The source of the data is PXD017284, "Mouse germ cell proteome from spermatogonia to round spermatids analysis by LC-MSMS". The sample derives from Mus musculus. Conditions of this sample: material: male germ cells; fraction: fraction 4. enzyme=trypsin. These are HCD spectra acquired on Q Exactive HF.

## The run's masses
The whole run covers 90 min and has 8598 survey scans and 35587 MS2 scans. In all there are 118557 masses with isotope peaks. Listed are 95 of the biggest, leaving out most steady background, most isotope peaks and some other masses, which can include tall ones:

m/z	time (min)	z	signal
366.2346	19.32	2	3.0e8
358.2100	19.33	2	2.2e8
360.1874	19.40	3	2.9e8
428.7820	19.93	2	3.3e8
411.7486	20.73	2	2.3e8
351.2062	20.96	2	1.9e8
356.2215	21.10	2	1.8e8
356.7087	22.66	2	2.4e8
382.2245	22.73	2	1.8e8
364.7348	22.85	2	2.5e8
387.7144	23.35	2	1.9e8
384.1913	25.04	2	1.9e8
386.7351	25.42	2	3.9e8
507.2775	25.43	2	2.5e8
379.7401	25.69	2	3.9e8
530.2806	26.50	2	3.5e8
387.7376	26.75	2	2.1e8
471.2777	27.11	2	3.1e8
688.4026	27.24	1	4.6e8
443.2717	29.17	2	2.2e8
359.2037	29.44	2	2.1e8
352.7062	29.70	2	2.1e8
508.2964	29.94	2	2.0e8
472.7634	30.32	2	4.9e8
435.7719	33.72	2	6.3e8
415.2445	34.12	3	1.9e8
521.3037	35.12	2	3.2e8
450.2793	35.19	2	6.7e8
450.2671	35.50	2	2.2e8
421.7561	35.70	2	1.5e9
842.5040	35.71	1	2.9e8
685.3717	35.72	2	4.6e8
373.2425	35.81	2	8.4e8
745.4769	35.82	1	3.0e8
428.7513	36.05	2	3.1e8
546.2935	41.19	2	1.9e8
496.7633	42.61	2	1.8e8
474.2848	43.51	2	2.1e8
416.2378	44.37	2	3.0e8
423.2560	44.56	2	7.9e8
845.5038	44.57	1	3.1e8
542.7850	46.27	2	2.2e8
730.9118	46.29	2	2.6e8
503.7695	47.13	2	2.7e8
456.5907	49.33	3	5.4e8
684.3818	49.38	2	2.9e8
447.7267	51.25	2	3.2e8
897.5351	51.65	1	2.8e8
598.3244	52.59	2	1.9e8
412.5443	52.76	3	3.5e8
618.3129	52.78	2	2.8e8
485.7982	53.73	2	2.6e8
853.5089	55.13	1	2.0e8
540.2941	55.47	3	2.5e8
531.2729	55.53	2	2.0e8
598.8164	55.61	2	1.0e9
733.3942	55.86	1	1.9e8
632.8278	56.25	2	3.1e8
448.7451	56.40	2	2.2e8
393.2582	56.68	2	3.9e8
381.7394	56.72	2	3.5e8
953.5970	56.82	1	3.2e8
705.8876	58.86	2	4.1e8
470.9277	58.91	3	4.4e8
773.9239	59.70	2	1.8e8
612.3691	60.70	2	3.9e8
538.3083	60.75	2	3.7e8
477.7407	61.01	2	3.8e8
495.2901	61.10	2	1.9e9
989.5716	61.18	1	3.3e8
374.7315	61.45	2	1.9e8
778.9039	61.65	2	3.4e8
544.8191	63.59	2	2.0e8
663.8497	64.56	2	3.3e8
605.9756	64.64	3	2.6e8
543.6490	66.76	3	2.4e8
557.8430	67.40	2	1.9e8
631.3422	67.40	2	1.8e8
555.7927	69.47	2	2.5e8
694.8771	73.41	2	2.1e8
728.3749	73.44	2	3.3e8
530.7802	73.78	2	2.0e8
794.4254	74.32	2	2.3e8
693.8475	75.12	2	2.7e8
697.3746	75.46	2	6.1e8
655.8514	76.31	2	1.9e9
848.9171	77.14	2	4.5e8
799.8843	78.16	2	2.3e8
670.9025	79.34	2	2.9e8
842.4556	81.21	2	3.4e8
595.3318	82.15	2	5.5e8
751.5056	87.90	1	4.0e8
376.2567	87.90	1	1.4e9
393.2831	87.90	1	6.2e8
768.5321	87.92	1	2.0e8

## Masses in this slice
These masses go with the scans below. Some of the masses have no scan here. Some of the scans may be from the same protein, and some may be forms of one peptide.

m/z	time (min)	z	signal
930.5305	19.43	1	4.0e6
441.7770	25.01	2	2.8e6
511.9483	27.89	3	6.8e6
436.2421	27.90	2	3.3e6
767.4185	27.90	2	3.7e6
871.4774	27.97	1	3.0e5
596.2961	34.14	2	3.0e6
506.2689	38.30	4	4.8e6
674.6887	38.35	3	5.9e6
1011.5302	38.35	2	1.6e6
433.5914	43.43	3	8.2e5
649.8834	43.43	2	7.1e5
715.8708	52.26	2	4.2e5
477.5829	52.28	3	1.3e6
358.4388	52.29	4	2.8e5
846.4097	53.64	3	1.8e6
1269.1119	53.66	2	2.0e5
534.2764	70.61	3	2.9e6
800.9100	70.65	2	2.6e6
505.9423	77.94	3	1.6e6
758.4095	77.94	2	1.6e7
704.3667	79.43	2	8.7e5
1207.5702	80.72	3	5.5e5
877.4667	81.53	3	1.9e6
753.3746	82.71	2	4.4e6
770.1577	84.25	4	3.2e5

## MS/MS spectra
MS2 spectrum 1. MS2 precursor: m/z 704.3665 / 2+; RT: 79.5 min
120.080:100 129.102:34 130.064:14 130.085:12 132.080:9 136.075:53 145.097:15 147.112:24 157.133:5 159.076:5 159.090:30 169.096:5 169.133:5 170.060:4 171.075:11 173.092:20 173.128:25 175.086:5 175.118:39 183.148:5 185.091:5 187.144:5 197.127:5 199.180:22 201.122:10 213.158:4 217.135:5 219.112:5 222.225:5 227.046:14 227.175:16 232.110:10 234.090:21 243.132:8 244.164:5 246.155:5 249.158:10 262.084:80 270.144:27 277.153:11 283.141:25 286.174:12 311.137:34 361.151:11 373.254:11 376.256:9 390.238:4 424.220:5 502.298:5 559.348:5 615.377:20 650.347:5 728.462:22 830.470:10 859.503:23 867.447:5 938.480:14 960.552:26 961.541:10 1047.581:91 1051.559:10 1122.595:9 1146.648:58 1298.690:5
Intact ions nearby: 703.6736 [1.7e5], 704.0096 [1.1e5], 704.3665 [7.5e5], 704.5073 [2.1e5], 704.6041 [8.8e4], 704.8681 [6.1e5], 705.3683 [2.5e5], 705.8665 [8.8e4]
Top candidate: TC(cam)VSTMILEVVR (firm, 99%)
Source protein: Fanconi anemia group I protein homolog (Fanci, Q8K368)
Interpreted peaks: y1 (175.12); a2 (234.09); b2 (262.08); b3 (361.15); y3 (373.25); y4 (502.30); y5 (615.38); y6 (728.46); y7 (859.50); y8 (960.55); y9 (1047.58); y10 (1146.65)

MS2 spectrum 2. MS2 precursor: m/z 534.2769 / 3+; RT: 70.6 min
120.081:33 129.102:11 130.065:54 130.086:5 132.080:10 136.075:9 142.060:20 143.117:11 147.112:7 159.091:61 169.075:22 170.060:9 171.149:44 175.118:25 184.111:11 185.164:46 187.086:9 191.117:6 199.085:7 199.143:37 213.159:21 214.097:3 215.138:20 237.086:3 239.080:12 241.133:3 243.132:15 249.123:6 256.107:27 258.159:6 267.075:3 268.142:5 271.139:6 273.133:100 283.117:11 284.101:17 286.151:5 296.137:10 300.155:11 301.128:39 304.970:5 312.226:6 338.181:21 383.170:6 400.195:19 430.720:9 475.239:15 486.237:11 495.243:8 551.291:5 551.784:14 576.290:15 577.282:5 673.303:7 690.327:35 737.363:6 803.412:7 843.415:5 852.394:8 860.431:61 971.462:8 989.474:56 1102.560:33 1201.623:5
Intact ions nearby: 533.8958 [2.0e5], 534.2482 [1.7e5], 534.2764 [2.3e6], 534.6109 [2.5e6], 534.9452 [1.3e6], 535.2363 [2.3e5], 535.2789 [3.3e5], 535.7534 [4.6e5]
Top candidate: NWVVLEGLNTHYR (firm, 98%)
Source protein: Large ribosomal subunit protein uL24m (Mrpl24, Q9CQ06)
Interpreted peaks: imm Y (136.08); imm W (159.09); int VV-CO (171.15); y1 (175.12); int VL-CO (185.16); int VV (199.14); int VL (213.16); int LE-CO (215.14); int LE (243.13); int WV-CO (258.16); a2 (273.13); b2-H2O (283.12); b2-NH3 (284.10); int WV (286.15); int LEG (300.16); b2 (301.13); int VVL (312.23); y2 (338.18); b3-NH3 (383.17); b3 (400.20); y7 2+ (430.72); y3 (475.24); y8-H2O 2+ (486.24); y8 2+ (495.24); y9 2+ (551.78); y4 (576.29); y5-NH3 (673.30); y5 (690.33); y6 (803.41); y7-NH3 (843.42); y7 (860.43); y8-H2O (971.46); y8 (989.47); y9 (1102.56); y10 (1201.62)

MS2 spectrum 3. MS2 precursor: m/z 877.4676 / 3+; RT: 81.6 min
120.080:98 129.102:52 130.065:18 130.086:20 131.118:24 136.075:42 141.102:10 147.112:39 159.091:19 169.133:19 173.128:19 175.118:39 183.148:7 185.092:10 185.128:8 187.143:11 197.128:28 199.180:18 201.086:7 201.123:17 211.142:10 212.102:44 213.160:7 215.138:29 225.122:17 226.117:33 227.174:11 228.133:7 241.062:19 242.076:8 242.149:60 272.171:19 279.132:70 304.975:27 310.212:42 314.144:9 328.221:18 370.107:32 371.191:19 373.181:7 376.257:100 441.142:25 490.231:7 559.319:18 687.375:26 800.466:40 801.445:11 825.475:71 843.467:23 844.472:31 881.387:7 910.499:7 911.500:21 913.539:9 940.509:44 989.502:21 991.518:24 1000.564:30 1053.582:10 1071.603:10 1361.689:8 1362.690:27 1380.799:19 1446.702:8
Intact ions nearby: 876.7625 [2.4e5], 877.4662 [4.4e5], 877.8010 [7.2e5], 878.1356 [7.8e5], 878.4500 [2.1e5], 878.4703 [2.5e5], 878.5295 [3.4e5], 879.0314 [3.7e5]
Top candidate: LQEFLQTLKDDDLASLLQNQAVK (good, 90%)
Source protein: Fanconi anemia group I protein homolog (Fanci, Q8K368)
Interpreted peaks: imm F (120.08); y1-H2O (129.10); y1-NH3 (130.09); y1 (147.11); b2-NH3 (225.12); b2 (242.15); int NQA (314.14); b3 (371.19); y5 (559.32); y6 (687.38); y7 (800.47); y8 (913.54); y18-H2O 2+ (991.52); y9 (1000.56); y10 (1071.60); b12 (1446.70)

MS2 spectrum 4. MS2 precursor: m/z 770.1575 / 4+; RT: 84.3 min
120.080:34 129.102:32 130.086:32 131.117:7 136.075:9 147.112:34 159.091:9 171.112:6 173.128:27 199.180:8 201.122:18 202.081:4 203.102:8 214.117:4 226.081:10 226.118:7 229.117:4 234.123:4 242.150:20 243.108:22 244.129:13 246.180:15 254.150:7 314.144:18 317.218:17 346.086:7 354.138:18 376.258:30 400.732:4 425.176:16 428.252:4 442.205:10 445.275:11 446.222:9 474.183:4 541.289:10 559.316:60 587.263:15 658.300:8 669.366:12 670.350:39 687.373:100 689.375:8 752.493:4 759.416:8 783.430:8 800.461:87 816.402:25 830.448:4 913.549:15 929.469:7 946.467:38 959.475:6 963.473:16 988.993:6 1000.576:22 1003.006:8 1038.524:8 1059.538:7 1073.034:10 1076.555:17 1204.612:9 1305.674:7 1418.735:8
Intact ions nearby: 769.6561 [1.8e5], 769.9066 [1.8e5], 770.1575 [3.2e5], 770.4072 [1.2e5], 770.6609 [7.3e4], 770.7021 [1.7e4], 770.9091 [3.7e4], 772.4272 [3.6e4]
Top candidate: TTDKLQEFLQTLKDDDLASLLQNQAVK picked at isotope +2 (firm, 99%)
Source protein: Fanconi anemia group I protein homolog (Fanci, Q8K368)
Interpreted peaks: imm F (120.08); y1-H2O (129.10); y1-NH3 (130.09); y1 (147.11); int AV (171.11); int SL-CO (173.13); int SL (201.12); b2 (203.10); int DL (229.12); int LQ (242.15); int QN (243.11); int DK (244.13); y2 (246.18); int NQA (314.14); y3 (317.22); int DDD (346.09); y7 2+ (400.73); y4-NH3 (428.25); int QNQA (442.21); y4 (445.28); b4 (446.22); int KDDD (474.18); b5-H2O (541.29); b6 (687.37); y7-NH3 (783.43); y7 (800.46); b7 (816.40); y8 (913.55); b16 2+ (946.47); b8 (963.47); y9 (1000.58); b17 2+ (1003.01); b18 2+ (1038.52); b9-NH3 (1059.54); b19-H2O 2+ (1073.03); b9 (1076.56); b10 (1204.61); b11 (1305.67); b12 (1418.74)

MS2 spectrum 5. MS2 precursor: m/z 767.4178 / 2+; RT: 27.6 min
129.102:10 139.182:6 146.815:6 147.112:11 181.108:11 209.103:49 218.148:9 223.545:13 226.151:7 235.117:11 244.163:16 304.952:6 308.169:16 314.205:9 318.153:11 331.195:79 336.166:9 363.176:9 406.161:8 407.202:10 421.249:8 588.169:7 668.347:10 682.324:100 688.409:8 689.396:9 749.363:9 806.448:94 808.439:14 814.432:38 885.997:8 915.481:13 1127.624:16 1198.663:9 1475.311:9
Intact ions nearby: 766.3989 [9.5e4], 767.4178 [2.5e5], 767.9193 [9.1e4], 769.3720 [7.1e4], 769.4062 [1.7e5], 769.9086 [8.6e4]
Top candidate: TPHAVLTPVANSQAK (good, 90%)
Source protein: Nuclear pore complex protein Nup214 (Nup214, Q80U93)
Interpreted peaks: y1-H2O (129.10); y1 (147.11); y2 (218.15); a3 (308.17); int VLT (314.21); b3-H2O (318.15); b3 (336.17); b4 (407.20); int HAVL (421.25); y8 (814.43); y9 (915.48); y11 (1127.62); y12 (1198.66)

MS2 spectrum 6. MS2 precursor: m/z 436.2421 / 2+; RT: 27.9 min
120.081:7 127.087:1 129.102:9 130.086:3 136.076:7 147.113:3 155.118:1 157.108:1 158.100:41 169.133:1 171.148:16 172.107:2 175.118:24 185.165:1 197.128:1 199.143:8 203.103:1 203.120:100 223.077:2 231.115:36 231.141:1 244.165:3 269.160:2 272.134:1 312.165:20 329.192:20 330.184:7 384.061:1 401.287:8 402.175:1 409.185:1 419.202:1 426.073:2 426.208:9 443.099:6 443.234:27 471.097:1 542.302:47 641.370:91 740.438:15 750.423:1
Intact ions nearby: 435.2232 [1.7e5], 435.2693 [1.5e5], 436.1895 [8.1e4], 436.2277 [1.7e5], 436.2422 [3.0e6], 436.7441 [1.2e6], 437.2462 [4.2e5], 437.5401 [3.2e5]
Top candidate: MVVVNPGR (firm, 99%)
Source protein: SWI/SNF-related matrix-associated actin-dependent regulator of chromatin subfamily A-like protein 1 (Smarcal1, Q8BJL0)
Interpreted peaks: y1-H2O (157.11); int VV-CO (171.15); y1 (175.12); int VV (199.14); a2 (203.12); b2 (231.12); y3-NH3 (312.17); y3 (329.19); b3 (330.18); y4-NH3 (426.21); y4 (443.23); y5 (542.30); y6 (641.37); y7 (740.44)

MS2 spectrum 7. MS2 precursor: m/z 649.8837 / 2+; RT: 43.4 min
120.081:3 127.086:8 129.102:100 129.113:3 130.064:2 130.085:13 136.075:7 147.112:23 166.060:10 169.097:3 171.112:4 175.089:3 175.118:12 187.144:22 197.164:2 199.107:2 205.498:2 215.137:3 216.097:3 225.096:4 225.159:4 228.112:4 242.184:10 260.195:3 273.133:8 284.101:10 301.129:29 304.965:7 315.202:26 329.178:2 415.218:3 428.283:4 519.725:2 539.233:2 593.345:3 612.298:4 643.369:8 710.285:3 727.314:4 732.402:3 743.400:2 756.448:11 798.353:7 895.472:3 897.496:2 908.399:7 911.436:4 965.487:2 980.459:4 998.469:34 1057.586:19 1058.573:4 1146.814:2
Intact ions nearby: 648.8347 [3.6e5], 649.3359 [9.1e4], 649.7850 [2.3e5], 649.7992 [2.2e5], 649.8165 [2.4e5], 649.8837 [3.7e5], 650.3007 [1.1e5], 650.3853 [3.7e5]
Top candidate: LKSDVLSQLPAK (firm, 99%)
Source protein: SWI/SNF-related matrix-associated actin-dependent regulator of chromatin subfamily A-like protein 1 (Smarcal1, Q8BJL0)
Interpreted peaks: y1-H2O (129.10); y1-NH3 (130.09); y1 (147.11); b2-NH3 (225.16); b2 (242.18); y3 (315.20); int LSQ (329.18); int SDVL (415.22); y4 (428.28); y11 2+ (593.35); y6 (643.37); y7 (756.45); y10 (1057.59)

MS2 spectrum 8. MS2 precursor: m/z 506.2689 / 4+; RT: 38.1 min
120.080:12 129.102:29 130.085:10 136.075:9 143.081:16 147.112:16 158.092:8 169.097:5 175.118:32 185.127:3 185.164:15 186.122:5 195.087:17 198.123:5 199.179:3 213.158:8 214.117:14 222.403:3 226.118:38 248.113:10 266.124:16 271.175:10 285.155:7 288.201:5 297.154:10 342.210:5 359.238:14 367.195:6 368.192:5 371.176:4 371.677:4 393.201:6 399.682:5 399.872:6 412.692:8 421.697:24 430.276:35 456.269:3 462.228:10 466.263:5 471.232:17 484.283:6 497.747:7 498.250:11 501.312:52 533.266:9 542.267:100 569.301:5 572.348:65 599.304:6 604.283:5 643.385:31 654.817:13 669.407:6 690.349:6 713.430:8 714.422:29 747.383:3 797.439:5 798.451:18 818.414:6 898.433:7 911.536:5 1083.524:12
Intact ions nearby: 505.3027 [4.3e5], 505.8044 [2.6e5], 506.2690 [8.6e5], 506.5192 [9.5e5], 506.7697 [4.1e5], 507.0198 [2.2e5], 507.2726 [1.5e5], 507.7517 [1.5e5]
Top candidate: HGAPGPSHTVAAPQAAAAAALR (firm, 99%)
Source protein: Nuclear pore complex protein Nup214 (Nup214, Q80U93)
Interpreted peaks: int AA (143.08); y1-NH3 (158.09); int AP (169.10); y1 (175.12); int AL (185.13); b2 (195.09); int PQ-CO (198.12); int AAA (214.12); int PQ (226.12); b3-H2O (248.11); b3 (266.12); y2-NH3 (271.18); int AAAA (285.16); y2 (288.20); int APQ (297.15); y3-NH3 (342.21); y3 (359.24); int AAPQ (368.19); b8 2+ (371.18); b9-H2O 2+ (412.69); b9 2+ (421.70); y4 (430.28); b10-H2O 2+ (462.23); b10 2+ (471.23); y5-NH3 (484.28); b11-H2O 2+ (497.75); y5 (501.31); b12-H2O 2+ (533.27); b12 2+ (542.27); y6 (572.35); b7 (604.28); y7 (643.39); b14 2+ (654.82); b15 2+ (690.35); y8 (714.42); b12 (1083.52)

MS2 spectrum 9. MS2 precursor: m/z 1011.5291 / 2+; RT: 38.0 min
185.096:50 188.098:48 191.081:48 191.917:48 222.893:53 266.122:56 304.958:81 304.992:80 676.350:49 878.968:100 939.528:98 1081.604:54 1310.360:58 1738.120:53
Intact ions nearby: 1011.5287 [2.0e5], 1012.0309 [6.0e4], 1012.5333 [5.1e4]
Top candidate: HGAPGPSHTVAAPQAAAAAALR (tentative, 60%)
Source protein: Nuclear pore complex protein Nup214 (Nup214, Q80U93), if the peptide is right
Interpreted peaks: b3 (266.12); y19 2+ (878.97); y10 (939.53); y12 (1081.60)

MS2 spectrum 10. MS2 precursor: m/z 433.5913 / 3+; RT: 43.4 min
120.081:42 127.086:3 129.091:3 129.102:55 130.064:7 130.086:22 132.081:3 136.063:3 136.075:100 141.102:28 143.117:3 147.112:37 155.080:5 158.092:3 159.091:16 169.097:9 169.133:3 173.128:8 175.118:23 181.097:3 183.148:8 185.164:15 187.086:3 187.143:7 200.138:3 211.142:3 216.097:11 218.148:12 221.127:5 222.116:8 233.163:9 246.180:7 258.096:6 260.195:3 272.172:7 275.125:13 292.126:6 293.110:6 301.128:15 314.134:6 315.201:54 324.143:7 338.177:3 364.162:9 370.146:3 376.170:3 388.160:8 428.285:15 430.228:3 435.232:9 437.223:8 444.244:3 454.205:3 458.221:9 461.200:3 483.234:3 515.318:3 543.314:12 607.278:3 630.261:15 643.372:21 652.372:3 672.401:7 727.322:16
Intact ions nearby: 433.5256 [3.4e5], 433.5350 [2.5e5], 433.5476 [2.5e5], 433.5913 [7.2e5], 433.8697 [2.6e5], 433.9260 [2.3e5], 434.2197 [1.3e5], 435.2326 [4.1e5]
The same neutral mass as scan 7, in a different charge state and at about the same time. Recurring here: that scan's y1, y3, y4 and y6.
Top candidate: LKSDVLSQLPAK (firm, 99%)
Source protein: SWI/SNF-related matrix-associated actin-dependent regulator of chromatin subfamily A-like protein 1 (Smarcal1, Q8BJL0)
Interpreted peaks: y1-H2O (129.10); y1-NH3 (130.09); y1 (147.11); y2-H2O (200.14); y2 (218.15); y3 (315.20); y4 (428.29); int KSDV (430.23); b4 (444.24); a5 (515.32); b5 (543.31); y6 (643.37)

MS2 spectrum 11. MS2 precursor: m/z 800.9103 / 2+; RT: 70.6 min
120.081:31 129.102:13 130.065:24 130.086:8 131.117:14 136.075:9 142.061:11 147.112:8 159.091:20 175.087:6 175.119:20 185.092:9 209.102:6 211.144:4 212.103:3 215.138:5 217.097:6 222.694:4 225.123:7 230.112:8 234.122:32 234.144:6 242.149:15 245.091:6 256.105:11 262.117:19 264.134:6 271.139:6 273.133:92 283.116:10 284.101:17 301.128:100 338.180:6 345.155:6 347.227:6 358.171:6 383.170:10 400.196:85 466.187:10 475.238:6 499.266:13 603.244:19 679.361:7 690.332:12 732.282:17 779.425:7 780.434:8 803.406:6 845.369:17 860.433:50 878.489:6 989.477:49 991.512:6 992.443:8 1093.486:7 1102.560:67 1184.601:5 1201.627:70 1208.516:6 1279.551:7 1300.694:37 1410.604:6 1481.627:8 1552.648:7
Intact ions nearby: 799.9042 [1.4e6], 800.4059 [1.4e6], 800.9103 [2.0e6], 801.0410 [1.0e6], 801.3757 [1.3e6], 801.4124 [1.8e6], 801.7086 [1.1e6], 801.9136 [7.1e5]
Same neutral mass as scan 2, in a different charge state and at about the same time. Shared peaks include that scan's y2, y3, y5, y6, y7, y8, y9 and y10.
Top candidate: NWVVLEGLNTHYR (firm, 99%)
Source protein: Large ribosomal subunit protein uL24m (Mrpl24, Q9CQ06)
Interpreted peaks: imm Y (136.08); imm W (159.09); y1 (175.12); a2 (273.13); b2-H2O (283.12); b2-NH3 (284.10); b2 (301.13); y2 (338.18); b3-NH3 (383.17); b3 (400.20); y3 (475.24); b4 (499.27); y5 (690.33); y6 (803.41); y7 (860.43); y8 (989.48); y9 (1102.56); y10-NH3 (1184.60); y10 (1201.63); y11 (1300.69)

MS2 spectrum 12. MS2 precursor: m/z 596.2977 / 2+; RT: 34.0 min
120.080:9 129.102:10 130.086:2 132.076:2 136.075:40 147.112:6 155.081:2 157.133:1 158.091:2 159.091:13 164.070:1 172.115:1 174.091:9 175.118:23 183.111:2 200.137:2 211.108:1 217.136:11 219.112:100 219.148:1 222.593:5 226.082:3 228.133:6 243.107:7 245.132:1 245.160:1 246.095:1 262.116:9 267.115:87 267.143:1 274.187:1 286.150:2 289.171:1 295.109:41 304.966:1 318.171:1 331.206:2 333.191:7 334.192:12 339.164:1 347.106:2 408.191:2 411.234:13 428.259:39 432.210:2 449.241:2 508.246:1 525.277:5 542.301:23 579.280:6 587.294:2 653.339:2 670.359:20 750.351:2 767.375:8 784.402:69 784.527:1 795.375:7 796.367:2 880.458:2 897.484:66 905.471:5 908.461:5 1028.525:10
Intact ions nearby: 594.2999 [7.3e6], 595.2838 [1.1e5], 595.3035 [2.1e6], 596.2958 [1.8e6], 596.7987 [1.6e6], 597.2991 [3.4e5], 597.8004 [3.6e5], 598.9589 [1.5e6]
Top candidate: YMINQNPGVR (firm, 99%)
Source protein: Nuclear pore complex protein Nup214 (Nup214, Q80U93)
Interpreted peaks: imm Y (136.08); int PG (155.08); y1-NH3 (158.09); y1 (175.12); int IN-CO (200.14); int MI-CO (217.14); int IN (228.13); int NQ (243.11); int MI (245.13); a2 (267.12); y2 (274.19); b2 (295.11); y3 (331.21); b3 (408.19); y4-NH3 (411.23); y4 (428.26); y5-NH3 (525.28); y5 (542.30); prec-H2O 2+ (587.29); y6-NH3 (653.34); y6 (670.36); y7-NH3 (767.38); y7 (784.40); y8-NH3 (880.46); y8 (897.48); y9 (1028.53)

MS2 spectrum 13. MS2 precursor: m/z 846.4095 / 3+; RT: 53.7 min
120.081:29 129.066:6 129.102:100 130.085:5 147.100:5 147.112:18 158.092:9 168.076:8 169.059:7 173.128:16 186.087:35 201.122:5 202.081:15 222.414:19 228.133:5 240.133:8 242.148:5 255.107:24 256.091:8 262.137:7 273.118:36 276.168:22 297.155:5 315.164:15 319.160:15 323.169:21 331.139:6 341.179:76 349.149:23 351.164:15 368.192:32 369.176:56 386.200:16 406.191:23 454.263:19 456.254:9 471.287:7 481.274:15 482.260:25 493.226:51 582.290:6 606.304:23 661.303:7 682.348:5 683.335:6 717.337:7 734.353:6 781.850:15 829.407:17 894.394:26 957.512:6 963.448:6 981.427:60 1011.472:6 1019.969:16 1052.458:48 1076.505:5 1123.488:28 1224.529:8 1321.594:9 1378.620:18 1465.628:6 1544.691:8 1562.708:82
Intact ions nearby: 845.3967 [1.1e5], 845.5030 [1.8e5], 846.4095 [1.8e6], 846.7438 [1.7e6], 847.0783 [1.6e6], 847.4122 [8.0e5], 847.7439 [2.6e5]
Top candidate: QGSLINSFKPSGPTAASC(cam)QLSSGDK (firm, 99%)
Source protein: Nuclear pore complex protein Nup214 (Nup214, Q80U93)
Interpreted peaks: imm F (120.08); y1-H2O (129.10); y1-NH3 (130.09); y1 (147.11); a2 (158.09); b2-H2O (168.08); b2-NH3 (169.06); int SL-CO (173.13); b2 (186.09); int SL (201.12); int NS (202.08); int IN (228.13); int QL (242.15); b3-H2O (255.11); b3-NH3 (256.09); y2 (262.14); b3 (273.12); int FK (276.17); int INS-H2O (297.16); int INS (315.16); y3 (319.16); int NSF-H2O (331.14); int PTAA (341.18); int NSF (349.15); b4-H2O (368.19); b4-NH3 (369.18); b4 (386.20); y4 (406.19); b5-H2O (481.27); b5-NH3 (482.26); y5 (493.23); y6 (606.30); y13 2+ (661.30); b7-H2O (682.35); b7-NH3 (683.34); y7-NH3 (717.34); y7 (734.35); y16 2+ (781.85); b8-H2O (829.41); y8 (894.39); b9-H2O (957.51); y9 (981.43); y20-NH3 2+ (1011.47); y20 2+ (1019.97); y10 (1052.46); y21 2+ (1076.51); y11 (1123.49); y12 (1224.53); y13 (1321.59); y14 (1378.62); y15 (1465.63); y16-H2O (1544.69); y16 (1562.71)

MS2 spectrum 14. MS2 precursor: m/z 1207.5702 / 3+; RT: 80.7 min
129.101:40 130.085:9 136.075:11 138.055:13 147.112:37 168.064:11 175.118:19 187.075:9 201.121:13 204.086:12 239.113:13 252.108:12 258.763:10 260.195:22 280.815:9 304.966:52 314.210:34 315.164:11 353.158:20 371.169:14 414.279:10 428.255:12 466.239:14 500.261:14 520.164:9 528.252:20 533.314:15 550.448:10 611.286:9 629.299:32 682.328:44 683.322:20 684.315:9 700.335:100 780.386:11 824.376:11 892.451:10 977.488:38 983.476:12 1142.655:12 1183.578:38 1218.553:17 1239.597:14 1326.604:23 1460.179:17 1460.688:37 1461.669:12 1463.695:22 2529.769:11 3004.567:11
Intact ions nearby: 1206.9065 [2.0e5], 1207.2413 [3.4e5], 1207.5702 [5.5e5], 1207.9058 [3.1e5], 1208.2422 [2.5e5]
Top candidate: LYNHTAPWSLPSALSTQSNSHSFDSDLEC(cam)LLK picked at isotope +2 (good, 90%)
Source protein: Nuclear pore complex protein Nup214 (Nup214, Q80U93)
Interpreted peaks: y1-H2O (129.10); y1-NH3 (130.09); imm Y (136.08); y1 (147.11); int SL (201.12); int HT (239.11); int NH (252.11); y2 (260.20); int PWS-H2O (353.16); int PWS (371.17); a4 (500.26); b4 (528.25); y4 (533.31); b5-H2O (611.29); b5 (629.30); b6-H2O (682.33); b6-NH3 (683.32); b6 (700.34); y14-NH3 2+ (824.38); y8 (977.49); b8 (983.48); b10 (1183.58); y22 2+ (1218.55); y10 (1239.60); y11 (1326.60); y26 2+ (1460.18); y26 2+ isotope (1460.69); y12 (1463.70)

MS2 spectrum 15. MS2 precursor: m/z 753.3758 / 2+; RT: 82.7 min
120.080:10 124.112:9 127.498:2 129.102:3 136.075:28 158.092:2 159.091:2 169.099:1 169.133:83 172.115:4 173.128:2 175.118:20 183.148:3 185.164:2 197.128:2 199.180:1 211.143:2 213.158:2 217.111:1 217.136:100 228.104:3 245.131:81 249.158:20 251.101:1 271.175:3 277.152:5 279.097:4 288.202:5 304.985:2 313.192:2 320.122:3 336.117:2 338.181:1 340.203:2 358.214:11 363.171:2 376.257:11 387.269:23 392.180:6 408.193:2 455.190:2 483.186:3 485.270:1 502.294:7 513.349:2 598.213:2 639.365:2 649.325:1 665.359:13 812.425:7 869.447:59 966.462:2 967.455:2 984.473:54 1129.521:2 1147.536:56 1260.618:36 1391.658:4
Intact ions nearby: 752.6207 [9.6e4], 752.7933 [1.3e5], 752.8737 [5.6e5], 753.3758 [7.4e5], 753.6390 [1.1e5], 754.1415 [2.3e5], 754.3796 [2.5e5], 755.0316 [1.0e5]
Top candidate: LMLYDGFYDVLR picked at isotope +1 (firm, 99%)
Source protein: Fanconi anemia group I protein homolog (Fanci, Q8K368)
Interpreted peaks: imm F (120.08); imm Y (136.08); y1-NH3 (158.09); y1 (175.12); int VL-CO (185.16); int VL (213.16); a2 (217.14); b2 (245.13); int LY-CO (249.16); int YD-CO (251.10); y2-NH3 (271.18); int LY (277.15); int YD (279.10); y2 (288.20); int DGF (320.12); int YDG (336.12); b3-H2O (340.20); b3 (358.21); y3 (387.27); int LYD (392.18); int MLY (408.19); int YDGF (483.19); y4-NH3 (485.27); y4 (502.29); y5 (665.36); y6 (812.43); y7 (869.45); y8-H2O (966.46); y8-NH3 (967.46); y8 (984.47); y9-H2O (1129.52); y9 (1147.54); y10 (1260.62); y11 (1391.66)

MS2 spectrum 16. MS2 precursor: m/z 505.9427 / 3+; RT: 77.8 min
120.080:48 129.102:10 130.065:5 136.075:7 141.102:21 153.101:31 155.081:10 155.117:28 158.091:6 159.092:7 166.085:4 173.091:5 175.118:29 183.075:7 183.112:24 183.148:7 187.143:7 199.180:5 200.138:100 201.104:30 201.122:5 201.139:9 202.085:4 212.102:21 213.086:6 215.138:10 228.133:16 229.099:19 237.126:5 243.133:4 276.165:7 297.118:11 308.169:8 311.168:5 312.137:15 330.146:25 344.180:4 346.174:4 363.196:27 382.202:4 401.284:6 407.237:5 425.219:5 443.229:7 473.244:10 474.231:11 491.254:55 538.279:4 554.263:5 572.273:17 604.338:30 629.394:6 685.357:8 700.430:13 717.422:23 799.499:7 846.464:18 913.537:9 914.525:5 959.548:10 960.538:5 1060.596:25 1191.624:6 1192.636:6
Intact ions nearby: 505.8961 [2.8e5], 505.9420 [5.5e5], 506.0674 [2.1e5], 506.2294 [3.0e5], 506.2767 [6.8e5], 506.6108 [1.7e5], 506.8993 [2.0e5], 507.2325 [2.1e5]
Top candidate: NIPMTLELLQSTR (firm, 99%)
Source protein: Transcription elongation factor A protein 1 (Tcea1, P10711)
Interpreted peaks: y1-NH3 (158.09); y1 (175.12); int TL-CO (187.14); a2 (200.14); int PM-CO (201.10); int TL (215.14); b2 (228.13); int PM (229.10); y4-H2O 2+ (237.13); int LE (243.13); y2 (276.17); int PMT-H2O (312.14); int PMT (330.15); int TLE (344.18); y3-NH3 (346.17); y3 (363.20); int IPMT (443.23); y4-H2O (473.24); y4-NH3 (474.23); y4 (491.25); int PMTLE (572.27); y5 (604.34); int PMTLEL (685.36); y6 (717.42); y7 (846.46); y8 (959.55); y9 (1060.60); y10 (1191.62); y10 isotope (1192.64)

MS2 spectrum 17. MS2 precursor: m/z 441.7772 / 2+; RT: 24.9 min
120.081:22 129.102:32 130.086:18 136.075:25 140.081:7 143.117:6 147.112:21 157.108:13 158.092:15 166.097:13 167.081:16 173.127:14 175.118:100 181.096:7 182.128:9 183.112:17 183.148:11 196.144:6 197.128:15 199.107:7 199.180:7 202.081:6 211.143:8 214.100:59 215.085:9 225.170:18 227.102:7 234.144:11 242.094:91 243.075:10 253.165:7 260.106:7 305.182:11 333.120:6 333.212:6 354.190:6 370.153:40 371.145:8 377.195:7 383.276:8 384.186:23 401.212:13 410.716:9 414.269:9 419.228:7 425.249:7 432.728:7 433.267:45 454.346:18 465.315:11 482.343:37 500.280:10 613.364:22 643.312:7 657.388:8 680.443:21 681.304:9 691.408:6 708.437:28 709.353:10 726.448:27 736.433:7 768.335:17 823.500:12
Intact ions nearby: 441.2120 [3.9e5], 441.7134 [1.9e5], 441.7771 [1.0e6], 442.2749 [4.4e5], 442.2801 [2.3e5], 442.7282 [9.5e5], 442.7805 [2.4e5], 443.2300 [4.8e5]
Top candidate: RLIVPER (firm, 99%)
Source protein: Nuclear pore complex protein Nup214 (Nup214, Q80U93)
Interpreted peaks: y1-H2O (157.11); y1-NH3 (158.09); y1 (175.12); b2-NH3 (253.17); b3 (383.28); y3-NH3 (384.19); y3 (401.21); prec-NH3 2+ (433.27); a4 (454.35); b4-NH3 (465.32); b4 (482.34); y4 (500.28); y5 (613.36); a6 (680.44); b6-NH3 (691.41); b6 (708.44); y6 (726.45)

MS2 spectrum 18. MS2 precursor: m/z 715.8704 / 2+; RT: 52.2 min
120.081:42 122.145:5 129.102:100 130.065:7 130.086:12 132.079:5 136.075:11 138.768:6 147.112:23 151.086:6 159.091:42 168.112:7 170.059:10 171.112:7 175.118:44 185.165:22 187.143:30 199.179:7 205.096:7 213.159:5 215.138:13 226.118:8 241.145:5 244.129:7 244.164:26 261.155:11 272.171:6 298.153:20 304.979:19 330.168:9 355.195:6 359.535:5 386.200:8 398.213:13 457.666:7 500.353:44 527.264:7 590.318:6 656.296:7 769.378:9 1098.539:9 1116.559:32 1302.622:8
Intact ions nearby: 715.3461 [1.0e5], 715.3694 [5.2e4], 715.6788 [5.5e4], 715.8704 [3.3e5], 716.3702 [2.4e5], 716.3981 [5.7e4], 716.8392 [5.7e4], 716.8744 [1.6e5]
Top candidate: KWSFLLEEHNK (firm, 99%)
Source protein: SWI/SNF-related matrix-associated actin-dependent regulator of chromatin subfamily A-like protein 1 (Smarcal1, Q8BJL0)
Interpreted peaks: imm F (120.08); y1-H2O (129.10); y1-NH3 (130.09); y1 (147.11); imm W (159.09); y2-NH3 (244.13); y2 (261.16); b2-NH3 (298.15); y3 (398.21); y5 (656.30); y6 (769.38); y9-H2O (1098.54); y9 (1116.56)

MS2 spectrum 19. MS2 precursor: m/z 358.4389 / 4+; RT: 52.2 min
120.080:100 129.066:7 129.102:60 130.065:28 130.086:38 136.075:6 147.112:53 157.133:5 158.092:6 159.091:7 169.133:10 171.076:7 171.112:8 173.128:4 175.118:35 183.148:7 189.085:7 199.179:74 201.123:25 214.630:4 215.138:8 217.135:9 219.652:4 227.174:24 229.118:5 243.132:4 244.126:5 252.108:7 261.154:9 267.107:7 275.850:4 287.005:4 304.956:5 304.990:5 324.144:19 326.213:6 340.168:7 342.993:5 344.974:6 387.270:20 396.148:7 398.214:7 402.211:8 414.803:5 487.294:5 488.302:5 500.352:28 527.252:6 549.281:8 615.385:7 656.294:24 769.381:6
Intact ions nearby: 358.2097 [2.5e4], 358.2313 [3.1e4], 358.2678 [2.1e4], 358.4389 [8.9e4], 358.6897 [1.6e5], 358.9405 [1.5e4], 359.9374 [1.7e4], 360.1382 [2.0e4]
Same neutral mass as scan 18, in a different charge state and at about the same time. The peaks in common include scan 18's y1, y2, y3, y5 and y6.
Top candidate: KWSFLLEEHNK (firm, 99%)
Source protein: SWI/SNF-related matrix-associated actin-dependent regulator of chromatin subfamily A-like protein 1 (Smarcal1, Q8BJL0)
Interpreted peaks: imm F (120.08); y1-H2O (129.10); y1-NH3 (130.09); y1 (147.11); b2 2+ (158.09); imm W (159.09); y2-NH3 (244.13); y2 (261.15); int EEH (396.15); y3 (398.21); b3 (402.21); y4 (527.25); b4 (549.28); y5 (656.29); y6 (769.38)

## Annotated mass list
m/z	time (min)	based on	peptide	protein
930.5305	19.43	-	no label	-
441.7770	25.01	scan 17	RLIVPER	Nup214
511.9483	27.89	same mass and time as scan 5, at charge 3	TPHAVLTPVANSQAK	Nup214
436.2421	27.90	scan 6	MVVVNPGR	Smarcal1
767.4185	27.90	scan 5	TPHAVLTPVANSQAK	Nup214
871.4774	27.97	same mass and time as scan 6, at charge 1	MVVVNPGR	Smarcal1
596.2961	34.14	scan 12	YMINQNPGVR	Nup214
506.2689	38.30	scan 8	HGAPGPSHTVAAPQAAAAAALR	Nup214
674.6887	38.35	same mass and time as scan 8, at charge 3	HGAPGPSHTVAAPQAAAAAALR	Nup214
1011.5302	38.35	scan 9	HGAPGPSHTVAAPQAAAAAALR (uncertain)	Nup214, if the peptide is right
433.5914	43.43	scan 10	LKSDVLSQLPAK	Smarcal1
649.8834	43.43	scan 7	LKSDVLSQLPAK	Smarcal1
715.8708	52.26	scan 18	KWSFLLEEHNK	Smarcal1
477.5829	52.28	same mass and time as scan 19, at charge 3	KWSFLLEEHNK	Smarcal1
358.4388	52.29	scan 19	KWSFLLEEHNK	Smarcal1
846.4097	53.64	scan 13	QGSLINSFKPSGPTAASC(cam)QLSSGDK	Nup214
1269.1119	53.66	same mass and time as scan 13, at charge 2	QGSLINSFKPSGPTAASC(cam)QLSSGDK	Nup214
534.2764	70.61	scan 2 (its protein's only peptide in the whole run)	NWVVLEGLNTHYR	Mrpl24 (rests on one peptide)
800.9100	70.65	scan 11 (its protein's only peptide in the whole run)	NWVVLEGLNTHYR	Mrpl24 (rests on one peptide)
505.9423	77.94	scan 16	NIPMTLELLQSTR	Tcea1
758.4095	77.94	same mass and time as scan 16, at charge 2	NIPMTLELLQSTR	Tcea1
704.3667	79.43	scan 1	TC(cam)VSTMILEVVR	Fanci
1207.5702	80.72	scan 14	LYNHTAPWSLPSALSTQSNSHSFDSDLEC(cam)LLK picked at isotope +2	Nup214
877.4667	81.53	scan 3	LQEFLQTLKDDDLASLLQNQAVK	Fanci
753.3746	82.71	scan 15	LMLYDGFYDVLR picked at isotope +1	Fanci
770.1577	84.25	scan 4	TTDKLQEFLQTLKDDDLASLLQNQAVK picked at isotope +2	Fanci

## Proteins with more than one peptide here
- Scans 1, 3, 4 and 15: 4 peptides of Fanconi anemia group I protein homolog (Fanci, Q8K368). These scans cover residues 13-39, 358-369 and 602-613 of its 1330 residues.
- Scans 5, 8, 12, 13, 14 and 17: 6 peptides of Nuclear pore complex protein Nup214 (Nup214, Q80U93). These scans cover residues 402-411, 842-848, 881-912, 1083-1104 and 1156-1195 of its 2085 residues. Scan 9 may belong here too.
- Scans 6, 7, 10, 18 and 19: 3 peptides of SWI/SNF-related matrix-associated actin-dependent regulator of chromatin subfamily A-like protein 1 (Smarcal1, Q8BJL0). These scans cover residues 330-340, 605-616 and 620-627 of its 910 residues.